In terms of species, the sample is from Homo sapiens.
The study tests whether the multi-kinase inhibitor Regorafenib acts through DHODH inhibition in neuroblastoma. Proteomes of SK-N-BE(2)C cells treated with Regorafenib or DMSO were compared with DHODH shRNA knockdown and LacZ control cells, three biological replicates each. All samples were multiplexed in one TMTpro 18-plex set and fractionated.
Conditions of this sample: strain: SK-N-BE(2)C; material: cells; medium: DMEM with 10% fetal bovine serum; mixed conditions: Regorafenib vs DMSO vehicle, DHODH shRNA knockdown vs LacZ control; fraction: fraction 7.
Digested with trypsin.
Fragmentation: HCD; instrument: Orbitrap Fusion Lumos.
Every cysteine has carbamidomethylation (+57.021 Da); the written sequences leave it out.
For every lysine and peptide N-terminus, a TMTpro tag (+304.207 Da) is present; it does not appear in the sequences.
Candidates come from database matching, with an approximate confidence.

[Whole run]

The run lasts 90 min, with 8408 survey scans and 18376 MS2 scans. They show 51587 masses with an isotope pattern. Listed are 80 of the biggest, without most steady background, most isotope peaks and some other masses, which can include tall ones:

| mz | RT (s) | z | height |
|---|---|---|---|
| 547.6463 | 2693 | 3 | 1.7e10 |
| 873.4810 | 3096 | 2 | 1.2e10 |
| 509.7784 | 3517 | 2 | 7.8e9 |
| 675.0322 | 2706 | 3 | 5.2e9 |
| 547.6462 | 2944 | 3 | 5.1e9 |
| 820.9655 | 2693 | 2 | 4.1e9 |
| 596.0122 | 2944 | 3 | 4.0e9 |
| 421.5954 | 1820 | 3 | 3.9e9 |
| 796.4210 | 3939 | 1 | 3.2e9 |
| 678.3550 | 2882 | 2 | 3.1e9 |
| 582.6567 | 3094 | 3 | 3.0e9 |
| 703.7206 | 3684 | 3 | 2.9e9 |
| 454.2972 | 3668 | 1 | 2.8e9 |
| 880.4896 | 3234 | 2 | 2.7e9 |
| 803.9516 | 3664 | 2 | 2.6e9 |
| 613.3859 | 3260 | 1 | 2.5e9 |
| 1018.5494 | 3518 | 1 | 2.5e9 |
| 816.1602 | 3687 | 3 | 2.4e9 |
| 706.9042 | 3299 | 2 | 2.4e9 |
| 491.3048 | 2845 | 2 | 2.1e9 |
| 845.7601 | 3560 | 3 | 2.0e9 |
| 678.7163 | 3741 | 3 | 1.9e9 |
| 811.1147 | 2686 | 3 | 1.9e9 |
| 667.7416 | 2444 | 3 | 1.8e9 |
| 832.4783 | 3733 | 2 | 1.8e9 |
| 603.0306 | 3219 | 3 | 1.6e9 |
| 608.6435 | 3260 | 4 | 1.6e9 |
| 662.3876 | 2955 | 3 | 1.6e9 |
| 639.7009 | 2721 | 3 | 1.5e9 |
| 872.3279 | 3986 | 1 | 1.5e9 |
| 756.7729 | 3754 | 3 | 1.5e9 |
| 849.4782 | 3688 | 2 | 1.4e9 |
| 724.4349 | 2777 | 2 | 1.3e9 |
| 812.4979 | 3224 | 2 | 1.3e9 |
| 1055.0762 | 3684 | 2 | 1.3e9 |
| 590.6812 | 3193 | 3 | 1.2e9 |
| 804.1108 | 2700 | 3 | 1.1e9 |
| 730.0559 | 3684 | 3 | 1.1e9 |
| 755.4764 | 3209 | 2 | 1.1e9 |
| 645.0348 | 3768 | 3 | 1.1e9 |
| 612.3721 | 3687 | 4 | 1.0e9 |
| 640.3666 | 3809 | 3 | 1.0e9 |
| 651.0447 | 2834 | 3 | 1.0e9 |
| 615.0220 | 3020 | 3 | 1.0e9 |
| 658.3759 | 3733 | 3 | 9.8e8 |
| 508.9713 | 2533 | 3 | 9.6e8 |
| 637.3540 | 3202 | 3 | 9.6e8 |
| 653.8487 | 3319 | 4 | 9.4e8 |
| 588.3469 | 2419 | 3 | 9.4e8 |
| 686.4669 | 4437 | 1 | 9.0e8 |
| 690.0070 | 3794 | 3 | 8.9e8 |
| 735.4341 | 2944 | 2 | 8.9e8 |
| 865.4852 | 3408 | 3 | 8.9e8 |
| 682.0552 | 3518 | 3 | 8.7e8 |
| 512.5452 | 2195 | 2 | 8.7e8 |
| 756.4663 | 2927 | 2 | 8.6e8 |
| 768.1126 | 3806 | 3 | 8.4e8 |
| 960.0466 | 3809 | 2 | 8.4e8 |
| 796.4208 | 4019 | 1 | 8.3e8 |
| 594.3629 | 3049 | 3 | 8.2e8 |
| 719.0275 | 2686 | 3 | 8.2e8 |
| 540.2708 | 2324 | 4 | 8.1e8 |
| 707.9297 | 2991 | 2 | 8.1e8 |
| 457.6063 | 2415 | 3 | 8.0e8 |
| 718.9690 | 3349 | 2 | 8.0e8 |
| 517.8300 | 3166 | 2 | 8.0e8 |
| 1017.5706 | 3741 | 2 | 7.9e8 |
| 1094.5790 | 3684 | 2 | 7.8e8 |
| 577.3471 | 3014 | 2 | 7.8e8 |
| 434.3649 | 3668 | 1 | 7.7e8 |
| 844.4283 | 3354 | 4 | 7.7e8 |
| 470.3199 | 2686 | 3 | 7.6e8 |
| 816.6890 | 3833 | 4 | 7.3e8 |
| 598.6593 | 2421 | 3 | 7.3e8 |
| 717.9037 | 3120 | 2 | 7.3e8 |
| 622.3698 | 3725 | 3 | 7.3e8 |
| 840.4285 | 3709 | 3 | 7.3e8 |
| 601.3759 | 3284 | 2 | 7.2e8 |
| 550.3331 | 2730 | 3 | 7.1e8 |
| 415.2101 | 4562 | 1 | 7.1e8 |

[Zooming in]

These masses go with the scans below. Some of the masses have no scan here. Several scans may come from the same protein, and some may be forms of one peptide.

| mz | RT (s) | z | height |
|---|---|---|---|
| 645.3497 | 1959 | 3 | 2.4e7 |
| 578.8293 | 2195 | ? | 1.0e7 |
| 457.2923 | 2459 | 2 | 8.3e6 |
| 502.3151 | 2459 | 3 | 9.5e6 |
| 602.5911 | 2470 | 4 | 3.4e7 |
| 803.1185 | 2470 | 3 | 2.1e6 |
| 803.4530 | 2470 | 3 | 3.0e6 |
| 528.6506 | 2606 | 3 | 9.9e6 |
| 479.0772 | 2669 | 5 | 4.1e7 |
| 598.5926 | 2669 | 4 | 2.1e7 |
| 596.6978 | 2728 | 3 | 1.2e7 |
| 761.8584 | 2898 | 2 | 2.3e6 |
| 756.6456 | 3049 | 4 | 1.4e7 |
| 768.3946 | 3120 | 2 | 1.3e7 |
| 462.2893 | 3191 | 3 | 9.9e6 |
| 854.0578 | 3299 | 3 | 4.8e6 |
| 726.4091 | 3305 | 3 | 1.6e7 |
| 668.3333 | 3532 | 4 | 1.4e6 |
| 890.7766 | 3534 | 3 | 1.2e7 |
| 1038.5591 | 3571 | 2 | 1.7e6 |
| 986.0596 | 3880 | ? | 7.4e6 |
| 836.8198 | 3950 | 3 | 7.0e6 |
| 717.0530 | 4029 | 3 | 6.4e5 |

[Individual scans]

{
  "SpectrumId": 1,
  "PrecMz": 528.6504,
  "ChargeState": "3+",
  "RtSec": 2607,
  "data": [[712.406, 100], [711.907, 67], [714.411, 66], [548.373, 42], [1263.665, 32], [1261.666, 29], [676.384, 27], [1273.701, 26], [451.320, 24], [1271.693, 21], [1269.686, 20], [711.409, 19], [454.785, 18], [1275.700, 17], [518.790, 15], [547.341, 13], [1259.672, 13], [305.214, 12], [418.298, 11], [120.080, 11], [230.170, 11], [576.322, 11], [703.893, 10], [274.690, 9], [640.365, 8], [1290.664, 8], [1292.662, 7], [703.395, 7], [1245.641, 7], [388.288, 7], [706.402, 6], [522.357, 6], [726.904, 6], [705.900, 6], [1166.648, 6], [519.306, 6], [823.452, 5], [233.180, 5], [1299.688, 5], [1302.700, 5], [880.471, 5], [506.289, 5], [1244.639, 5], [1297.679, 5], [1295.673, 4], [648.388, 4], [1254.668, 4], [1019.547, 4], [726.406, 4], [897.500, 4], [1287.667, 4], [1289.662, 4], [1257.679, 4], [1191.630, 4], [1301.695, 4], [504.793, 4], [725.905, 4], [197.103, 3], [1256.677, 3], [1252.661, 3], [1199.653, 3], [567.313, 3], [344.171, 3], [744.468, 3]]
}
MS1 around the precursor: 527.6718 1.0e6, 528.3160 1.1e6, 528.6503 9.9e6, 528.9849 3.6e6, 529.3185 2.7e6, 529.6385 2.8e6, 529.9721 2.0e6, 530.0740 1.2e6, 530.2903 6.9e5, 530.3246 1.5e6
Fragment matches:
| m/z | ion |
|---|---|
| 451.320 | y1 +K |
| 548.373 | y2 +P |
| 274.690 | y2^2 |
| 454.785 | y5^2 +FGR |
| 519.306 | y6^2 +E |
| 1166.648 | y7 +E |
| 418.298 | b1 +L |
| 547.341 | b2 +E |
| 676.384 | b3 +E |
| 823.452 | b4 +F |
| 880.471 | b5 +G |
| 518.790 | b6^2 +R |
| 567.313 | b7^2 +P |
| 744.468 | y4-NH3 |
| 1019.547 | b6-NH3 |
| 648.388 | a3 |
| 120.080 | imm. F |
| 305.214 | cleaved tag |
Plausible peptides: {"LEEFGRPK": "secure, 99%"}
From: Guanine nucleotide exchange factor VAV2 (VAV2, P52735)

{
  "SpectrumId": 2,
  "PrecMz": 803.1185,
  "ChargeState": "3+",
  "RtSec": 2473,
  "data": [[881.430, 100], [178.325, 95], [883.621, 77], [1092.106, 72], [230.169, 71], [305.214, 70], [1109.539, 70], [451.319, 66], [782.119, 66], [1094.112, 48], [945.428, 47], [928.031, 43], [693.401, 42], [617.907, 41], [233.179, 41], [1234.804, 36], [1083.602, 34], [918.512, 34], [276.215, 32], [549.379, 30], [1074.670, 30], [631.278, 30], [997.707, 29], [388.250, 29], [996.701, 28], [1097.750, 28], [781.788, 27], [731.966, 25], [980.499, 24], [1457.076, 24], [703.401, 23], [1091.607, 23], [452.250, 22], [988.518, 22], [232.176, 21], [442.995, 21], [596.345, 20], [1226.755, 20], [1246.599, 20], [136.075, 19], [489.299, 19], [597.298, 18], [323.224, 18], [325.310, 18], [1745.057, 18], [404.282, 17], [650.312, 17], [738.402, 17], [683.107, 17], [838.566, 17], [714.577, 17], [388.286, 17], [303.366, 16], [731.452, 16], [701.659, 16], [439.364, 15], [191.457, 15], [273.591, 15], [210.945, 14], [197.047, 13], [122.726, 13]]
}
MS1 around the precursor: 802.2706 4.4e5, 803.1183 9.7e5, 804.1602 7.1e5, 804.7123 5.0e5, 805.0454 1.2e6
Fragment matches:
| m/z | ion |
|---|---|
| 451.319 | y1 +K |
| 883.621 | y2 +K |
| 996.701 | y3 +I |
| 1097.750 | y4 +T |
| 549.379 | y4^2 |
| 1234.804 | y5 +H |
| 617.907 | y5^2 |
| 731.966 | y7^2 +VE |
| 928.031 | y10^2 +NYD |
| 452.250 | b1 +M(ox) |
| 945.428 | b5 |
| 489.299 | b2-CH4SO |
| 650.312 | b3-NH3 |
| 881.430 | b5-CH4SO |
| 980.499 | b6-CH4SO |
| 1109.539 | b7-CH4SO |
| 1246.599 | b8-CH4SO |
| 781.788 | p-CH4SO^3 |
| 136.075 | imm. Y |
| 305.214 | cleaved tag |
| 782.119 | p-CH4SO^3 iso1 |
| 997.707 | y3 iso1 |
Plausible peptides: {"M(ox)TNYDVEHTIKK": "secure, 99%"}
From: Annexin A6 (ANXA6, P08133)

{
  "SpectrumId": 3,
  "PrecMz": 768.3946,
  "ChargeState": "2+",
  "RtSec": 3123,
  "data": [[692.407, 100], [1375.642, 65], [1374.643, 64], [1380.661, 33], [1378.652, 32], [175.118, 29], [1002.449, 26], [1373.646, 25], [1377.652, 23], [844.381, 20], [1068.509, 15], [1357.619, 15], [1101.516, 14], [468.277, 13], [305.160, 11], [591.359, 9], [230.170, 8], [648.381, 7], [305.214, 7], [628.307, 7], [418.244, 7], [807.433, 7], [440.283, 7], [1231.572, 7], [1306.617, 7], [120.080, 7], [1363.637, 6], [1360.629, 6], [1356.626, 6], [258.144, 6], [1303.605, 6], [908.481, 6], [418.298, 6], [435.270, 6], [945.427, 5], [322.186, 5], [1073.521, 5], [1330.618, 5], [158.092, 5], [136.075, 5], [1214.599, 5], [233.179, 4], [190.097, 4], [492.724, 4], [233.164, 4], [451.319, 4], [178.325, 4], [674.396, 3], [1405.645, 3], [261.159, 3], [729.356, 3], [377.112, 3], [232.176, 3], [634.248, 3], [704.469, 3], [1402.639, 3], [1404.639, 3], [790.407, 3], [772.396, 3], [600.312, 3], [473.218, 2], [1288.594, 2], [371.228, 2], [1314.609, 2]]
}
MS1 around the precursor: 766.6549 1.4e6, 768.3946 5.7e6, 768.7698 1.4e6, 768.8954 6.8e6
Fragment matches:
| m/z | ion |
|---|---|
| 175.118 | y1 +R |
| 322.186 | y2 +F |
| 435.270 | y3 +L |
| 591.359 | y5 +GV |
| 692.407 | y6 +T |
| 807.433 | y7 +D |
| 908.481 | y8 +T |
| 1068.509 | y9 +C |
| 468.277 | b1 +Y |
| 628.307 | b2 +C |
| 729.356 | b3 +T |
| 844.381 | b4 +D |
| 945.427 | b5 +T |
| 1002.449 | b6 +G |
| 1101.516 | b7 +V |
| 1214.599 | b8 +L |
| 158.092 | y1-NH3 |
| 305.160 | y2-NH3 |
| 418.244 | y3-NH3 |
| 674.396 | y6-H2O |
| 790.407 | y7-NH3 |
| 440.283 | a1 |
| 600.312 | a2 |
| 1073.521 | a7 |
| 233.164 | int(LF-CO) |
| 258.144 | int(TGV) |
| 261.159 | int(LF) |
| 371.228 | int(TGVL) |
| 377.112 | int(CTD) |
| 120.080 | imm. F |
| 136.075 | imm. Y |
| 305.214 | cleaved tag |
Plausible peptides: {"YCTDTGVLFR": "secure, 99%"}
From: Xaa-Pro dipeptidase (PEPD, P12955)

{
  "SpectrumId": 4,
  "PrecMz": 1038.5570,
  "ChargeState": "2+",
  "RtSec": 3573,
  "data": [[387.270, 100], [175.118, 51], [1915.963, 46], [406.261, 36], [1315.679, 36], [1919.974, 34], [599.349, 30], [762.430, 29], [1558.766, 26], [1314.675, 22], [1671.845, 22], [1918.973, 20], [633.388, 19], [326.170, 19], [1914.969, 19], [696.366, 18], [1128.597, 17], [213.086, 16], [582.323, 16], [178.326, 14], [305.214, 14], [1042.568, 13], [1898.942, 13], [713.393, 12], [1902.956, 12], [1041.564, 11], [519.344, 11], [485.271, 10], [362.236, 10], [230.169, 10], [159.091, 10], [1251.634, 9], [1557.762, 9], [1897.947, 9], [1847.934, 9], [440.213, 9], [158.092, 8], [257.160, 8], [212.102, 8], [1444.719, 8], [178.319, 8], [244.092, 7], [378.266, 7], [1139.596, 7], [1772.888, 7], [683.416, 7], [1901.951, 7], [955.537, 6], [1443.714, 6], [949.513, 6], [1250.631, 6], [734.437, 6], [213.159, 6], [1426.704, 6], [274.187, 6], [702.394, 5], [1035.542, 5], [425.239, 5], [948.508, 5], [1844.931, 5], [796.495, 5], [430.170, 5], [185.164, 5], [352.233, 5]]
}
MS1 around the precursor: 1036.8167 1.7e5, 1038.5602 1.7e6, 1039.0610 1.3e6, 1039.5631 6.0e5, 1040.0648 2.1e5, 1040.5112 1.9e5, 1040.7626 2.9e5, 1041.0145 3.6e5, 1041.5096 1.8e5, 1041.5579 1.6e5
Fragment matches:
| m/z | ion |
|---|---|
| 175.118 | y1 +R |
| 274.187 | y2 +V |
| 387.270 | y3 +L |
| 599.349 | y5 +PD |
| 713.393 | y6 +N |
| 1041.564 | y9 +SQI |
| 1128.597 | y10 +S |
| 1314.675 | y11 +W |
| 1443.714 | y12 +E |
| 1557.762 | y13 +N |
| 406.261 | b1 +T |
| 519.344 | b2 +L |
| 633.388 | b3 +N |
| 762.430 | b4 +E |
| 948.508 | b5 +W |
| 1035.542 | b6 +S |
| 1250.631 | b8 +SQ |
| 158.092 | y1-NH3 |
| 257.160 | y2-NH3 |
| 485.271 | y4-NH3 |
| 582.323 | y5-NH3 |
| 696.366 | y6-NH3 |
| 1426.704 | y12-NH3 |
| 378.266 | a1 |
| 734.437 | a4 |
| 185.164 | int(LV-CO) |
| 212.102 | int(NP) |
| 213.086 | int(PD) |
| 213.159 | int(LV) |
| 244.092 | int(NE) |
| 326.170 | int(PDL) |
| 425.239 | int(PDLV) |
| 430.170 | int(NEW) |
| 440.213 | int(INPD) |
| 159.091 | imm. W |
| 305.214 | cleaved tag |
| 1042.568 | y9 iso1 |
| 1251.634 | b8 iso1 |
| 1315.679 | y11 iso1 |
| 1444.719 | y12 iso1 |
Plausible peptides: {"TLNEWSSQINPDLVR": "secure, 99%"}
From: Glutamate--cysteine ligase regulatory subunit (GCLM, P48507)

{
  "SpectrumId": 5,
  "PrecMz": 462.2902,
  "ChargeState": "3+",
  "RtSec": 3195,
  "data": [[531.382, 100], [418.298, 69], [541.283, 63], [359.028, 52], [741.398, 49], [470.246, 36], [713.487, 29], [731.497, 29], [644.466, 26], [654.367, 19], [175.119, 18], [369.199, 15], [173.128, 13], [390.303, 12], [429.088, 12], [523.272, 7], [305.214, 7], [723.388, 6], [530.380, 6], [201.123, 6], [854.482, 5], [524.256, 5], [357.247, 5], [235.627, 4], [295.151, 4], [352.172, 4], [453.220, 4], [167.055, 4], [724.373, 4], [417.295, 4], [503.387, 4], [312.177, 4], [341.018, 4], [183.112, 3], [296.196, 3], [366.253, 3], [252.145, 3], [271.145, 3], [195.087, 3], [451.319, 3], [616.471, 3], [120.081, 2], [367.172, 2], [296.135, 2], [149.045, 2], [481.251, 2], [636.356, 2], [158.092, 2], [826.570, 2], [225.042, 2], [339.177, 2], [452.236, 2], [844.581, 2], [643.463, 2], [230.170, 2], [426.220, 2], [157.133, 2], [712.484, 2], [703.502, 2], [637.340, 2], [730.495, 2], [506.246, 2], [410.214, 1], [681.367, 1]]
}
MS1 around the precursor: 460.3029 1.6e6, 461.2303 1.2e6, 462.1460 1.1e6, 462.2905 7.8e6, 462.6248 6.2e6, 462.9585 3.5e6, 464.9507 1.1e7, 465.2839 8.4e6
Fragment matches:
| m/z | ion |
|---|---|
| 175.119 | y1 +R |
| 312.177 | y2 +H |
| 369.199 | y3 +G |
| 470.246 | y4 +T |
| 235.627 | y4^2 |
| 541.283 | y5 +A |
| 271.145 | y5^2 |
| 654.367 | y6 +L |
| 741.398 | y7 +S |
| 854.482 | y8 +I |
| 418.298 | b1 +I |
| 531.382 | b2 +L |
| 644.466 | b3 +I |
| 731.497 | b4 +S |
| 844.581 | b5 +L |
| 158.092 | y1-NH3 |
| 295.151 | y2-NH3 |
| 352.172 | y3-NH3 |
| 452.236 | y4-H2O |
| 453.220 | y4-NH3 |
| 523.272 | y5-H2O |
| 524.256 | y5-NH3 |
| 636.356 | y6-H2O |
| 637.340 | y6-NH3 |
| 723.388 | y7-H2O |
| 724.373 | y7-NH3 |
| 713.487 | b4-H2O |
| 826.570 | b5-H2O |
| 390.303 | a1 |
| 503.387 | a2 |
| 616.471 | a3 |
| 703.502 | a4 |
| 173.128 | int(IS-CO) |
| 183.112 | int(IS-H2O) |
| 195.087 | int(GH) |
| 201.123 | int(IS) |
| 296.135 | int(TGH) |
| 367.172 | int(ATGH) |
| 305.214 | cleaved tag |
Plausible peptides: {"ILISLATGHR": "secure, 99%"}
From: Annexin A6 (ANXA6, P08133)

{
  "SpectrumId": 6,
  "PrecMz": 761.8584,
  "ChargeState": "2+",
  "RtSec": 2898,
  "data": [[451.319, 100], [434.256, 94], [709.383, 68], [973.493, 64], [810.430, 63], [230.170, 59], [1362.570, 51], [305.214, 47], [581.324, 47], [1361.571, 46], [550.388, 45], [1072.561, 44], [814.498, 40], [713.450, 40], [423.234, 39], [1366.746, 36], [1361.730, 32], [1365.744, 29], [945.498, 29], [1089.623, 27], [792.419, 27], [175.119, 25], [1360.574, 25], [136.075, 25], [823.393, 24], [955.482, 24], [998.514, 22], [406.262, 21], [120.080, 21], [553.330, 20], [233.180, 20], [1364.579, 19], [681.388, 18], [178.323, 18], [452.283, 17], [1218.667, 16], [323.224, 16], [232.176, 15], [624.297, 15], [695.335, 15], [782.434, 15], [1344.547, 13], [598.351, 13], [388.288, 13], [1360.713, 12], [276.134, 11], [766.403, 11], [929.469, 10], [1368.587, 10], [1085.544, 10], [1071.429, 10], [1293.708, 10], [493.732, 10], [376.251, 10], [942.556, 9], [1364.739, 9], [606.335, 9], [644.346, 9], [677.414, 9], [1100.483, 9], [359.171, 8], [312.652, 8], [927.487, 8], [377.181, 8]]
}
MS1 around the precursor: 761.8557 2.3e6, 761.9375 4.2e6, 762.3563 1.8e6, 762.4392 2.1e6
Fragment matches:
| m/z | ion |
|---|---|
| 175.119 | y1 +R |
| 423.234 | y3 +FT |
| 1071.429 | y9 |
| 452.283 | b1 +F |
| 1100.483 | b7 |
| 120.080 | imm. F |
| 305.214 | cleaved tag |
Plausible peptides: {"FMCQGGDFTR": "outside chance, 30%"}
From: Peptidyl-prolyl cis-trans isomerase A (PPIA, P62937) (or a close relative), if the peptide is right

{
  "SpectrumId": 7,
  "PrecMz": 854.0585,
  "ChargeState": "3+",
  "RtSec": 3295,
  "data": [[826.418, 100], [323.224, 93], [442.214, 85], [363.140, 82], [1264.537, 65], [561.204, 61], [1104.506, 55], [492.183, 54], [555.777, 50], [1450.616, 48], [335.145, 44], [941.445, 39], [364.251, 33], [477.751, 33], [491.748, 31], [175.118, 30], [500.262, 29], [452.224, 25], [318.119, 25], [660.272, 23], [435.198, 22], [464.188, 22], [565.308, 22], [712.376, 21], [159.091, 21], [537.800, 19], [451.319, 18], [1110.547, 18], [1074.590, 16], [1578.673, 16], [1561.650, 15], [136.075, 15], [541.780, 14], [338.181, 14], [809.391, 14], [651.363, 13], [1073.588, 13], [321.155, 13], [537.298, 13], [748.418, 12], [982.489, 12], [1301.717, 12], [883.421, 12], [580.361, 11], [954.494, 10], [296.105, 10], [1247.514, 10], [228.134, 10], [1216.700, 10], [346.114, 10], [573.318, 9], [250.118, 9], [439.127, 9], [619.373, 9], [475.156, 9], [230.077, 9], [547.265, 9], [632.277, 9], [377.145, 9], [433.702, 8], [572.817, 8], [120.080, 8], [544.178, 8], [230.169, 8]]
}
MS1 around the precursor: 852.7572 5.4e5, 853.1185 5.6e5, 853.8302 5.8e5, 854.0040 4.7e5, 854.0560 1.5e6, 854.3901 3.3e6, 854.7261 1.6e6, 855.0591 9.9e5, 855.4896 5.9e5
Fragment matches:
| m/z | ion |
|---|---|
| 175.118 | y1 +R |
| 338.181 | y2 +Y |
| 452.224 | y3 +N |
| 565.308 | y4 +I |
| 712.376 | y5 +F |
| 826.418 | y6 +N |
| 941.445 | y7 +D |
| 1104.506 | y8 +Y |
| 1264.537 | y9 +C |
| 1450.616 | y10 +W |
| 1578.673 | y11 +Q |
| 883.421 | b5 |
| 442.214 | b5^2 |
| 982.489 | b6 +V |
| 491.748 | b6^2 |
| 1110.547 | b7 +Q |
| 555.777 | b7^2 |
| 321.155 | y2-NH3 |
| 435.198 | y3-NH3 |
| 809.391 | y6-NH3 |
| 1247.514 | y9-NH3 |
| 1561.650 | y11-NH3 |
| 433.702 | b5-NH3^2 |
| 547.265 | b7-NH3^2 |
| 954.494 | a6 |
| 228.134 | int(VQ) |
| 230.077 | int(DN) |
| 377.145 | int(DNF) |
| 439.127 | int(CYD) |
| 120.080 | imm. F |
| 136.075 | imm. Y |
| 159.091 | imm. W |
Plausible peptides: {"Q(-nh3)NHESVQWCYDNFINYR": "uncertain, 60%", "QN(-nh3)HESVQWCYDNFINYR": "outside chance, 10%"}
The fragments leave the site open.
From: ATP-dependent RNA helicase DHX15 (DHX15, O43143), if the peptide is right

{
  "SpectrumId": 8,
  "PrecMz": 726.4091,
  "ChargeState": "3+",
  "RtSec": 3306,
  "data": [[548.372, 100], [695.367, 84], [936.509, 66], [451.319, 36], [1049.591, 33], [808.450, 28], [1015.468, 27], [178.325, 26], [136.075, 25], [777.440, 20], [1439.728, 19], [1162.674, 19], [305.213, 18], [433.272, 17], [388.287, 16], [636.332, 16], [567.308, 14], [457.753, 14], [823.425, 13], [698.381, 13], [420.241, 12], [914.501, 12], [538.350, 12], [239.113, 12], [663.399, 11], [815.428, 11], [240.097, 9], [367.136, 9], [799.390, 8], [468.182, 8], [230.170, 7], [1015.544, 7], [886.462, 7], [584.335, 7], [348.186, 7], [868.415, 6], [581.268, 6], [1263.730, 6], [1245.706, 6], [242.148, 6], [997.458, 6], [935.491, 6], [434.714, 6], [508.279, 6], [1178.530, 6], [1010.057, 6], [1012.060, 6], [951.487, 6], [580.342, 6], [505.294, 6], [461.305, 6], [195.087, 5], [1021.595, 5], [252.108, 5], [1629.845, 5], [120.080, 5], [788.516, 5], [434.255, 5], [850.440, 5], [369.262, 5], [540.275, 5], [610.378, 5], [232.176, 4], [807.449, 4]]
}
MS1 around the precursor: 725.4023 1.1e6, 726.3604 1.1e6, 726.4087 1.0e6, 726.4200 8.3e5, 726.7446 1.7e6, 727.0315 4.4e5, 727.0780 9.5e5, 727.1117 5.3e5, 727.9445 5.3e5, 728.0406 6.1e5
Fragment matches:
| m/z | ion |
|---|---|
| 451.319 | y1 +K |
| 548.372 | y2 +P |
| 663.399 | y3 +D |
| 777.440 | y4 +N |
| 914.501 | y5 +H |
| 457.753 | y5^2 |
| 1015.544 | y6 +T |
| 508.279 | y6^2 |
| 433.272 | b1 +Q |
| 580.342 | b2 +F |
| 695.367 | b3 +D |
| 808.450 | b4 +I |
| 936.509 | b5 +Q |
| 1049.591 | b6 +L |
| 1162.674 | b7 +L |
| 1263.730 | b8 +T |
| 1629.845 | b11 +HND |
| 815.428 | b11^2 |
| 1245.706 | b8-H2O |
| 1021.595 | a6 |
| 239.113 | int(TH) |
| 242.148 | int(IQ) |
| 252.108 | int(HN) |
| 367.136 | int(HND) |
| 468.182 | int(THND) |
| 120.080 | imm. F |
| 305.213 | cleaved tag |
Plausible peptides: {"QFDIQLLTHNDPK": "secure, 99%"}
From: Glutamate--cysteine ligase regulatory subunit (GCLM, P48507)

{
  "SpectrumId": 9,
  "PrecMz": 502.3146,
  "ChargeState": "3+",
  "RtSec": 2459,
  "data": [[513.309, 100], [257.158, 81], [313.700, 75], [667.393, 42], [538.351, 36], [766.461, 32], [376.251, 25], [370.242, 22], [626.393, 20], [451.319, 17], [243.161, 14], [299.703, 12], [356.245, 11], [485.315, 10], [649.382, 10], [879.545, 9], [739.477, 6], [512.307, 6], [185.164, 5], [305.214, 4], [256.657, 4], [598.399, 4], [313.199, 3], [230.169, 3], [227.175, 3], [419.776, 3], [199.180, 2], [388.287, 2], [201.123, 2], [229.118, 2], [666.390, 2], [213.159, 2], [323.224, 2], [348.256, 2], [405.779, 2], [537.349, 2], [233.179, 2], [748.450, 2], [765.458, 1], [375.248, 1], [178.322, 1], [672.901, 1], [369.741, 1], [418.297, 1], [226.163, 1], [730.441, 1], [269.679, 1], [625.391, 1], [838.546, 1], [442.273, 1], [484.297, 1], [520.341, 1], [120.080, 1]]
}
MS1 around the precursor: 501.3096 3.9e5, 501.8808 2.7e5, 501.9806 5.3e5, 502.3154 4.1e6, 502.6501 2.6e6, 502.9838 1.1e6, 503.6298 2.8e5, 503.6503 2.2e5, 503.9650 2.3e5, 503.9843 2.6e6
Fragment matches:
| m/z | ion |
|---|---|
| 451.319 | y1 +K |
| 226.163 | y1^2 |
| 538.351 | y2 +S |
| 269.679 | y2^2 |
| 667.393 | y3 +E |
| 766.461 | y4 +V |
| 442.273 | b1 +H |
| 739.477 | b4 +LLA |
| 370.242 | b4^2 |
| 838.546 | b5 +V |
| 419.776 | b5^2 |
| 484.297 | b6^2 +E |
| 520.341 | y2-H2O |
| 649.382 | y3-H2O |
| 748.450 | y4-H2O |
| 537.349 | b2-H2O |
| 305.214 | cleaved tag |
Plausible peptides: {"HLLAVESK": "uncertain, 55%", "HLALEVSK": "outside chance, 15%"}

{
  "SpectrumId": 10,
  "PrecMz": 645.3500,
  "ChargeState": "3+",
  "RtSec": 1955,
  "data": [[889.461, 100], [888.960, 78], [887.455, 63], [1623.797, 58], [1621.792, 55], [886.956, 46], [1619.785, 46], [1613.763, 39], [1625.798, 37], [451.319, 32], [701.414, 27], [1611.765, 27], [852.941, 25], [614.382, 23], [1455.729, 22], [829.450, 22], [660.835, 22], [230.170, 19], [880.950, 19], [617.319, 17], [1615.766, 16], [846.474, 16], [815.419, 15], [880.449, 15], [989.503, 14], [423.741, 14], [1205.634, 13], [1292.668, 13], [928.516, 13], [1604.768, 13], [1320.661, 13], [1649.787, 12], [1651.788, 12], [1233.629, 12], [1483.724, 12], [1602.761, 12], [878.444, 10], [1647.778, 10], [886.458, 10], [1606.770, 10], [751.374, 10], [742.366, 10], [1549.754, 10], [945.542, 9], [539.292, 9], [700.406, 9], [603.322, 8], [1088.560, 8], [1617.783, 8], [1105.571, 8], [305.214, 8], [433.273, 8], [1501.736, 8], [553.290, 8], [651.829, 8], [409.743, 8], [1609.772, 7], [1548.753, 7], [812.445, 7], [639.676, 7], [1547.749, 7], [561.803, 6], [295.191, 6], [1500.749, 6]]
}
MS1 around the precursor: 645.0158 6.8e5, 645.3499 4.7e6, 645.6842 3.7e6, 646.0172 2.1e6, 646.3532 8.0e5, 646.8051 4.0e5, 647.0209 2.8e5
Fragment matches:
| m/z | ion |
|---|---|
| 451.319 | y1 +K |
| 614.382 | y2 +Y |
| 701.414 | y3 +S |
| 989.503 | y5 +CQ |
| 433.273 | b1 +Q |
| 295.191 | b2^2 +R |
| 846.474 | b4 +QE |
| 423.741 | b4^2 |
| 945.542 | b5 +V |
| 1105.571 | b6 +C |
| 553.290 | b6^2 |
| 1233.629 | b7 +Q |
| 617.319 | b7^2 |
| 1320.661 | b8 +S |
| 660.835 | b8^2 |
| 1483.724 | b9 +Y |
| 742.366 | b9^2 |
| 812.445 | y4-NH3 |
| 700.406 | b3-NH3 |
| 829.450 | b4-NH3 |
| 928.516 | b5-NH3 |
| 651.829 | b8-H2O^2 |
| 1205.634 | a7 |
| 1292.668 | a8 |
| 1455.729 | a9 |
| 639.676 | p-NH3^3 |
| 305.214 | cleaved tag |
Plausible peptides: {"QRQEVCQSYK": "secure, 99%"}
From: Annexin A6 (ANXA6, P08133)

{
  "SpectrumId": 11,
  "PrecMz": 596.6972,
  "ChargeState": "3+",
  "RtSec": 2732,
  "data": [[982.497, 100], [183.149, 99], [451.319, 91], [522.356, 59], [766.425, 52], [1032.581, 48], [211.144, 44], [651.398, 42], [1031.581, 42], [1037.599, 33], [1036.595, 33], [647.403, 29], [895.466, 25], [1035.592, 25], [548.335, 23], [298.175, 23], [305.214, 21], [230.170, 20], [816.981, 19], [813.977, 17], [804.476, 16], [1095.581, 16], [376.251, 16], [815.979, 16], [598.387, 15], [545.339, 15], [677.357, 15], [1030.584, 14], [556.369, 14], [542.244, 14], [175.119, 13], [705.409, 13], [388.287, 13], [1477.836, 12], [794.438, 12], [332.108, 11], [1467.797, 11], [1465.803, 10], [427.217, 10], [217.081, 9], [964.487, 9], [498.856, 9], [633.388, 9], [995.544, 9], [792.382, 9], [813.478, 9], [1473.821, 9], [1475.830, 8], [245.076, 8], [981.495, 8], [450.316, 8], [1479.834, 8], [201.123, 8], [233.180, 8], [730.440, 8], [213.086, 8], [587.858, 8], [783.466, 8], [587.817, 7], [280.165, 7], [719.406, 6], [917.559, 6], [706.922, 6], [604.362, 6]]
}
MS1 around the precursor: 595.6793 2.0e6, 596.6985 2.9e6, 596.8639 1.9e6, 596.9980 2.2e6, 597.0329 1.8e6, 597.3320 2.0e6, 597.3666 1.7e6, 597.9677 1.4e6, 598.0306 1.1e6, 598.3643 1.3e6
Fragment matches:
| m/z | ion |
|---|---|
| 451.319 | y1 +K |
| 498.856 | y3^2 +LK |
| 556.369 | y4^2 +D |
| 706.922 | y6^2 +WD |
| 376.251 | b1 +A |
| 677.357 | b3 +WD |
| 792.382 | b4 +D |
| 305.214 | cleaved tag |
Plausible peptides: {"AWDDLKK": "probable, 90%"}
From: F-box only protein 3 (FBXO3, Q9UK99)
Likely co-fragmented peptide: ATAVM(ox)PDGQFK (3+, m/z 597.00): b3 548.335, y2 598.387, b4 647.403, y4 783.466, b5 794.438, y6 995.544

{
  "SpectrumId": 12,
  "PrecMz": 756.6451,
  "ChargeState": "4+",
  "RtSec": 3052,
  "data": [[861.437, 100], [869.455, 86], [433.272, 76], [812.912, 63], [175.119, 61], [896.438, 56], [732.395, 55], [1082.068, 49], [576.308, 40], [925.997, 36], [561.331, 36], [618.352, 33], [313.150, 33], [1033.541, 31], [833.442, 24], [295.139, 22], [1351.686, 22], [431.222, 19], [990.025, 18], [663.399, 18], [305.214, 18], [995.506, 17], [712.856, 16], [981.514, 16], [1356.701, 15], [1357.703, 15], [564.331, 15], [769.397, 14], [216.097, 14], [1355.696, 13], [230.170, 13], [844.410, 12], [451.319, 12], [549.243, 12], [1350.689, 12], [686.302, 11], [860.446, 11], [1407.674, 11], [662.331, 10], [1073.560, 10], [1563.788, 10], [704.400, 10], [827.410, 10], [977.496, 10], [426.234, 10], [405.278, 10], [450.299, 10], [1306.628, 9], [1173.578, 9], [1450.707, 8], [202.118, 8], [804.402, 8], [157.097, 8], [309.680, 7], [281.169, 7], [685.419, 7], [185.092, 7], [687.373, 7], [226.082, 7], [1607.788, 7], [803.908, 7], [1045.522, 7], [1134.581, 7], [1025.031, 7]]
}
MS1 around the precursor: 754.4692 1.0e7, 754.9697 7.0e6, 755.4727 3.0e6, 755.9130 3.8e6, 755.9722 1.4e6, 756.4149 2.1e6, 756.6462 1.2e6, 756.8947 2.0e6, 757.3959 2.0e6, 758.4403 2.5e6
Fragment matches:
| m/z | ion |
|---|---|
| 175.119 | y1 +R |
| 549.243 | y4 +CVD |
| 686.302 | y5 +H |
| 896.438 | y7 +PL |
| 995.506 | y8 +V |
| 576.308 | y9^2 +R |
| 662.331 | y11^2 +GD |
| 712.856 | y12^2 +T |
| 769.397 | y13^2 +L |
| 812.912 | y14^2 +S |
| 869.455 | y15^2 +L |
| 925.997 | y16^2 +I |
| 990.025 | y17^2 +Q |
| 1033.541 | y18^2 +S |
| 1082.068 | y19^2 +P |
| 433.272 | b1 +Q |
| 561.331 | b2 +Q |
| 618.352 | b3 +G |
| 732.395 | b4 +N |
| 861.437 | b5 +E |
| 1045.522 | b7 +PS |
| 1173.578 | b8 +Q |
| 977.496 | y8-H2O |
| 1134.581 | y9-NH3 |
| 1306.628 | y11-NH3 |
| 1407.674 | y12-NH3 |
| 1607.788 | y14-NH3 |
| 803.908 | y14-H2O^2 |
| 804.402 | y14-NH3^2 |
| 860.446 | y15-H2O^2 |
| 981.514 | y17-NH3^2 |
| 1025.031 | y18-NH3^2 |
| 1073.560 | y19-NH3^2 |
| 844.410 | b5-NH3 |
| 405.278 | a1 |
| 704.400 | a4 |
| 833.442 | a5 |
| 157.097 | int(PS-CO) |
| 185.092 | int(PS) |
| 216.097 | int(SQ) |
| 295.139 | int(PSQ-H2O) |
| 313.150 | int(PSQ) |
| 426.234 | int(PSQI) |
| 305.214 | cleaved tag |
Plausible peptides: {"QQGNEPSQILSLTGDRVPLHCVDR": "secure, 99%"}
From: Nucleoporin Nup43 (NUP43, Q8NFH3)

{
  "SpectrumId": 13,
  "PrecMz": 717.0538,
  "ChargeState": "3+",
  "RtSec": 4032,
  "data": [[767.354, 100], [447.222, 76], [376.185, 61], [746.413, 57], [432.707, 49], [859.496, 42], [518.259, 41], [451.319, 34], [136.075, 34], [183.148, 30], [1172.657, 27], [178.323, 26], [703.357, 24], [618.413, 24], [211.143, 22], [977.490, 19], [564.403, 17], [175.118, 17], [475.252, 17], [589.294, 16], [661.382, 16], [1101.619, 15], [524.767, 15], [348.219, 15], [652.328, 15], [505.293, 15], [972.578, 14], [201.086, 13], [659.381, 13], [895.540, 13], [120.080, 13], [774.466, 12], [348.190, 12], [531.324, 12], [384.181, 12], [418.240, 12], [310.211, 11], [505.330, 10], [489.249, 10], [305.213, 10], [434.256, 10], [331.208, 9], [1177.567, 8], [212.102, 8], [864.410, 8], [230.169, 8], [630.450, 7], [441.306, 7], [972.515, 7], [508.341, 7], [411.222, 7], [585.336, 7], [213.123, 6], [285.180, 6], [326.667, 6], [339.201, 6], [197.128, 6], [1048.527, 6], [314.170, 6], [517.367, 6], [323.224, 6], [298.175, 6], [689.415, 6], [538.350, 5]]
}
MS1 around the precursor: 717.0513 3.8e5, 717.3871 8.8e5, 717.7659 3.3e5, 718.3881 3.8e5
Fragment matches:
| m/z | ion |
|---|---|
| 175.118 | y1 +R |
| 331.208 | y3 +GV |
| 418.240 | y4 +S |
| 531.324 | y5 +L |
| 659.381 | y6 +Q |
| 746.413 | y7 +S |
| 859.496 | y8 +L |
| 972.578 | y9 +L |
| 1101.619 | y10 +E |
| 1172.657 | y11 +A |
| 434.256 | b1 +E |
| 505.293 | b2 +A |
| 652.328 | b3 +M(ox) |
| 767.354 | b4 +D |
| 864.410 | b5 +P |
| 977.490 | b6 +I |
| 1048.527 | b7 +A |
| 1177.567 | b8 +E |
| 703.357 | b4-CH4SO |
| 314.170 | int(IAE) |
| 411.222 | int(PIAE) |
| 305.213 | cleaved tag |
Plausible peptides: {"EAM(ox)DPIAELLSQLSGVR": "secure, 99%"}
From: E3 ubiquitin-protein ligase KCMF1 (KCMF1, Q9P0J7)

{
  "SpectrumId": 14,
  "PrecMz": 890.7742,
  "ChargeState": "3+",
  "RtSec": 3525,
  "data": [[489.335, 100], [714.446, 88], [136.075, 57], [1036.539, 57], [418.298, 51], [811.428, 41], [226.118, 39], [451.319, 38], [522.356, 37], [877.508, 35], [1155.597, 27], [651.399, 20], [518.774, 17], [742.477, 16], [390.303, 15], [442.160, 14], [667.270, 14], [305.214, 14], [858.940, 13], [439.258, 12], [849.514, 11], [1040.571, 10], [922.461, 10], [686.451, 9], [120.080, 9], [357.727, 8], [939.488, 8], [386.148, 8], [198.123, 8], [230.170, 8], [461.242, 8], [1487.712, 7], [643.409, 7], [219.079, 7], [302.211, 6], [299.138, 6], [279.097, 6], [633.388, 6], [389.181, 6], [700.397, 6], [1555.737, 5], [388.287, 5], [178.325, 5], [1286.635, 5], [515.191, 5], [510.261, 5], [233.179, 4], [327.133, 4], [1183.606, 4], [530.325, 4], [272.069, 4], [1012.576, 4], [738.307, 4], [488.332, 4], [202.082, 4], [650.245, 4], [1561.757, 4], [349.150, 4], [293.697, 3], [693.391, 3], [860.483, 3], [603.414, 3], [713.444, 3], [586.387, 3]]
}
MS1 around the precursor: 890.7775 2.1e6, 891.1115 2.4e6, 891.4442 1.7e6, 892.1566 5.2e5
Fragment matches:
| m/z | ion |
|---|---|
| 451.319 | y1 +K |
| 522.356 | y2 +A |
| 651.399 | y3 +E |
| 811.428 | y4 +C |
| 939.488 | y5 +Q |
| 1036.539 | y6 +P |
| 518.774 | y6^2 |
| 1183.606 | y7 +F |
| 418.298 | b1 +I |
| 489.335 | b2 +A |
| 586.387 | b3 +P |
| 714.446 | b4 +Q |
| 877.508 | b5 +Y |
| 1040.571 | b6 +Y |
| 1155.597 | b7 +D |
| 1286.635 | b8 +M |
| 1487.712 | b10 +SN |
| 633.388 | y3-H2O |
| 922.461 | y5-NH3 |
| 461.242 | y5-H2O^2 |
| 510.261 | y6-NH3^2 |
| 860.483 | b5-NH3 |
| 390.303 | a1 |
| 686.451 | a4 |
| 849.514 | a5 |
| 1012.576 | a6 |
| 198.123 | int(PQ-CO) |
| 202.082 | int(SN) |
| 219.079 | int(MS) |
| 226.118 | int(PQ) |
| 279.097 | int(YD) |
| 299.138 | int(YY-CO) |
| 327.133 | int(YY) |
| 349.150 | int(SNF) |
| 386.148 | int(PQC) |
| 389.181 | int(PQY) |
| 442.160 | int(YYD) |
| 515.191 | int(PQCE) |
| 667.270 | int(PQYYD) |
| 120.080 | imm. F |
| 136.075 | imm. Y |
| 305.214 | cleaved tag |
Plausible peptides: {"IAPQYYDMSNFPQCEAK": "secure, 99%"}
From: ATP-dependent RNA helicase DHX15 (DHX15, O43143)

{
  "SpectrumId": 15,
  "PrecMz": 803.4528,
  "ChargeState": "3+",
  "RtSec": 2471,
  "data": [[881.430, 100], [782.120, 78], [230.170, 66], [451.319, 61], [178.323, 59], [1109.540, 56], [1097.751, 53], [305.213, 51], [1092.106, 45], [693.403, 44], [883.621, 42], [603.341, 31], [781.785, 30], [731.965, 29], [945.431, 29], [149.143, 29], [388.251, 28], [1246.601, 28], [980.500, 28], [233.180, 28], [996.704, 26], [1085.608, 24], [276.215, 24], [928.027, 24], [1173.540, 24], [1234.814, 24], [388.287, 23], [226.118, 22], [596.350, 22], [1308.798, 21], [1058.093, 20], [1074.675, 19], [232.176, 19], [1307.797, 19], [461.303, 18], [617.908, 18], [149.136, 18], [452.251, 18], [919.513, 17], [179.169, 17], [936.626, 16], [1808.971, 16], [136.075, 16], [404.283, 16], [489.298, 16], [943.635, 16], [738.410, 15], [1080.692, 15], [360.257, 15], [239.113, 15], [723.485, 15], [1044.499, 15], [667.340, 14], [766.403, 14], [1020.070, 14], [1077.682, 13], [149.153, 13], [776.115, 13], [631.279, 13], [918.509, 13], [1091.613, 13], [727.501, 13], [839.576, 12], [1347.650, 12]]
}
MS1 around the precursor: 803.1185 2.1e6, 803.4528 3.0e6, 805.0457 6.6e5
Fragment matches:
| m/z | ion |
|---|---|
| 451.319 | y1 +K |
| 883.621 | y2 +K |
| 996.704 | y3 +I |
| 1097.751 | y4 +T |
| 1234.814 | y5 +H |
| 617.908 | y5^2 |
| 731.965 | y7^2 +VE |
| 928.027 | y10^2 +NYD |
| 452.251 | b1 +M(ox) |
| 667.340 | b3 +TN |
| 945.431 | b5 +YD |
| 1044.499 | b6 +V |
| 1173.540 | b7 +E |
| 919.513 | y10-NH3^2 |
| 489.298 | b2-CH4SO |
| 603.341 | b3-CH4SO |
| 766.403 | b4-CH4SO |
| 881.430 | b5-CH4SO |
| 980.500 | b6-CH4SO |
| 1109.540 | b7-CH4SO |
| 1246.601 | b8-CH4SO |
| 1347.650 | b9-CH4SO |
| 781.785 | p-CH4SO^3 |
| 136.075 | imm. Y |
| 305.213 | cleaved tag |
| 782.120 | p-CH4SO^3 iso1 |
Plausible peptides: {"M(ox)TNYDVEHTIKK selected as M+1": "secure, 99%"}
From: Annexin A6 (ANXA6, P08133)

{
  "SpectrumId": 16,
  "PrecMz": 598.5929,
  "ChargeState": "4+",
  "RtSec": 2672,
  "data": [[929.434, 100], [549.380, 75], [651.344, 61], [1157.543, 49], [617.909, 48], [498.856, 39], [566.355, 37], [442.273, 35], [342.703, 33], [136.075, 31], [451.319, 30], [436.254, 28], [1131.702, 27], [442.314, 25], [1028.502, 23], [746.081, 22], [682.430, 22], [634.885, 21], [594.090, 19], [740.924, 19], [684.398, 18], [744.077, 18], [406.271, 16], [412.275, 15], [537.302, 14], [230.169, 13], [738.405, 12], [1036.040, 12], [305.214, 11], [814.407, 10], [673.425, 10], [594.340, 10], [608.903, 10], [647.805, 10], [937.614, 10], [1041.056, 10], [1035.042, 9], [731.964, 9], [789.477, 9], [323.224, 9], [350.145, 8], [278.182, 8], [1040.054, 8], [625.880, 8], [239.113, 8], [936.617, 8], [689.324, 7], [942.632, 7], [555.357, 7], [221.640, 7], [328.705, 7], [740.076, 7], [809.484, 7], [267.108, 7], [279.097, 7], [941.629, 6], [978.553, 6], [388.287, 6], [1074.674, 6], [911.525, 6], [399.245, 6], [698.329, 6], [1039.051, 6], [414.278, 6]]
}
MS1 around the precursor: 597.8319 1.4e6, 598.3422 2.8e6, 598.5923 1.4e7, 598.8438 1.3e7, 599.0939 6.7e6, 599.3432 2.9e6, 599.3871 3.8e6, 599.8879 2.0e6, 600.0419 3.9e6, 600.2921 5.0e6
Compared with scan 2, the neutral mass is about 15.99 Da lighter. Shared peaks include that scan's y1, y4^2, y5^2 and y7^2. Moved by the same mass: that scan's b1 to 436.254, b5 to 929.434.
Fragment matches:
| m/z | ion |
|---|---|
| 451.319 | y1 +K |
| 442.314 | y2^2 +K |
| 498.856 | y3^2 +I |
| 549.380 | y4^2 +T |
| 617.909 | y5^2 +H |
| 412.275 | y5^3 |
| 682.430 | y6^2 +E |
| 731.964 | y7^2 +V |
| 789.477 | y8^2 +D |
| 978.553 | y11^2 +TNY |
| 436.254 | b1 +M |
| 537.302 | b2 +T |
| 651.344 | b3 +N |
| 814.407 | b4 +Y |
| 929.434 | b5 +D |
| 1028.502 | b6 +V |
| 1157.543 | b7 +E |
| 647.805 | b8^2 +H |
| 698.329 | b9^2 +T |
| 608.903 | y5-H2O^2 |
| 673.425 | y6-H2O^2 |
| 689.324 | b9-H2O^2 |
| 594.090 | p-H2O^4 |
| 594.340 | p-NH3^4 |
| 239.113 | int(HT) |
| 267.108 | int(EH) |
| 279.097 | int(YD) |
| 136.075 | imm. Y |
| 305.214 | cleaved tag |
Plausible peptides: {"MTNYDVEHTIKK": "secure, 99%"}
From: Annexin A6 (ANXA6, P08133)

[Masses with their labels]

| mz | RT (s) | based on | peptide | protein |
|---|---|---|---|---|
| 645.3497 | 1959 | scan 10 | QRQEVCQSYK | ANXA6 |
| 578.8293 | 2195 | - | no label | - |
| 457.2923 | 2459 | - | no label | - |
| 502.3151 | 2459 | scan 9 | HLLAVESK (uncertain) | - |
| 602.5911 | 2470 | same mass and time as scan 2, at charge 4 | M(ox)TNYDVEHTIKK | ANXA6 |
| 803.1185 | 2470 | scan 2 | M(ox)TNYDVEHTIKK | ANXA6 |
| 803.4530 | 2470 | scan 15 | M(ox)TNYDVEHTIKK selected as M+1 | ANXA6 |
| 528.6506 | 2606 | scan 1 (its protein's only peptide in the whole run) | LEEFGRPK | VAV2 (rests on one peptide) |
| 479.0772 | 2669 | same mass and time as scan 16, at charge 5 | MTNYDVEHTIKK | ANXA6 |
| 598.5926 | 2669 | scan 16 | MTNYDVEHTIKK | ANXA6 |
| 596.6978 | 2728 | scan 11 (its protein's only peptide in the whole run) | AWDDLKK | FBXO3 (rests on one peptide) |
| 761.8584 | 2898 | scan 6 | FMCQGGDFTR (only a guess) | PPIA (or a close relative), if the peptide is right |
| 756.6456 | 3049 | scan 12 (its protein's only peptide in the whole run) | QQGNEPSQILSLTGDRVPLHCVDR | NUP43 (rests on one peptide) |
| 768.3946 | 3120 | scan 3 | YCTDTGVLFR | PEPD |
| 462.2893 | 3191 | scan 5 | ILISLATGHR | ANXA6 |
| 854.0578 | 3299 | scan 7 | Q(-nh3)NHESVQWCYDNFINYR (uncertain) | DHX15, if the peptide is right |
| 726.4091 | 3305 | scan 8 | QFDIQLLTHNDPK | GCLM |
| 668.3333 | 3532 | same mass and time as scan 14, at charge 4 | IAPQYYDMSNFPQCEAK | DHX15 |
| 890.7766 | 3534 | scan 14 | IAPQYYDMSNFPQCEAK | DHX15 |
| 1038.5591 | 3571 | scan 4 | TLNEWSSQINPDLVR | GCLM |
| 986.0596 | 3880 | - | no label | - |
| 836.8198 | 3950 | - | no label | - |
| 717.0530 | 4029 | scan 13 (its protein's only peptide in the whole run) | EAM(ox)DPIAELLSQLSGVR | KCMF1 (rests on one peptide) |

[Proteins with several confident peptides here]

- Scans 2, 5, 10, 15 and 16: 3 peptides of Annexin A6 (ANXA6, P08133). These scans cover residues 54-63, 500-509 and 569-580 of its 673 residues.
- Scans 4 and 8: 2 peptides of Glutamate--cysteine ligase regulatory subunit (GCLM, P48507). These scans cover residues 50-64 and 206-218 of its 274 residues.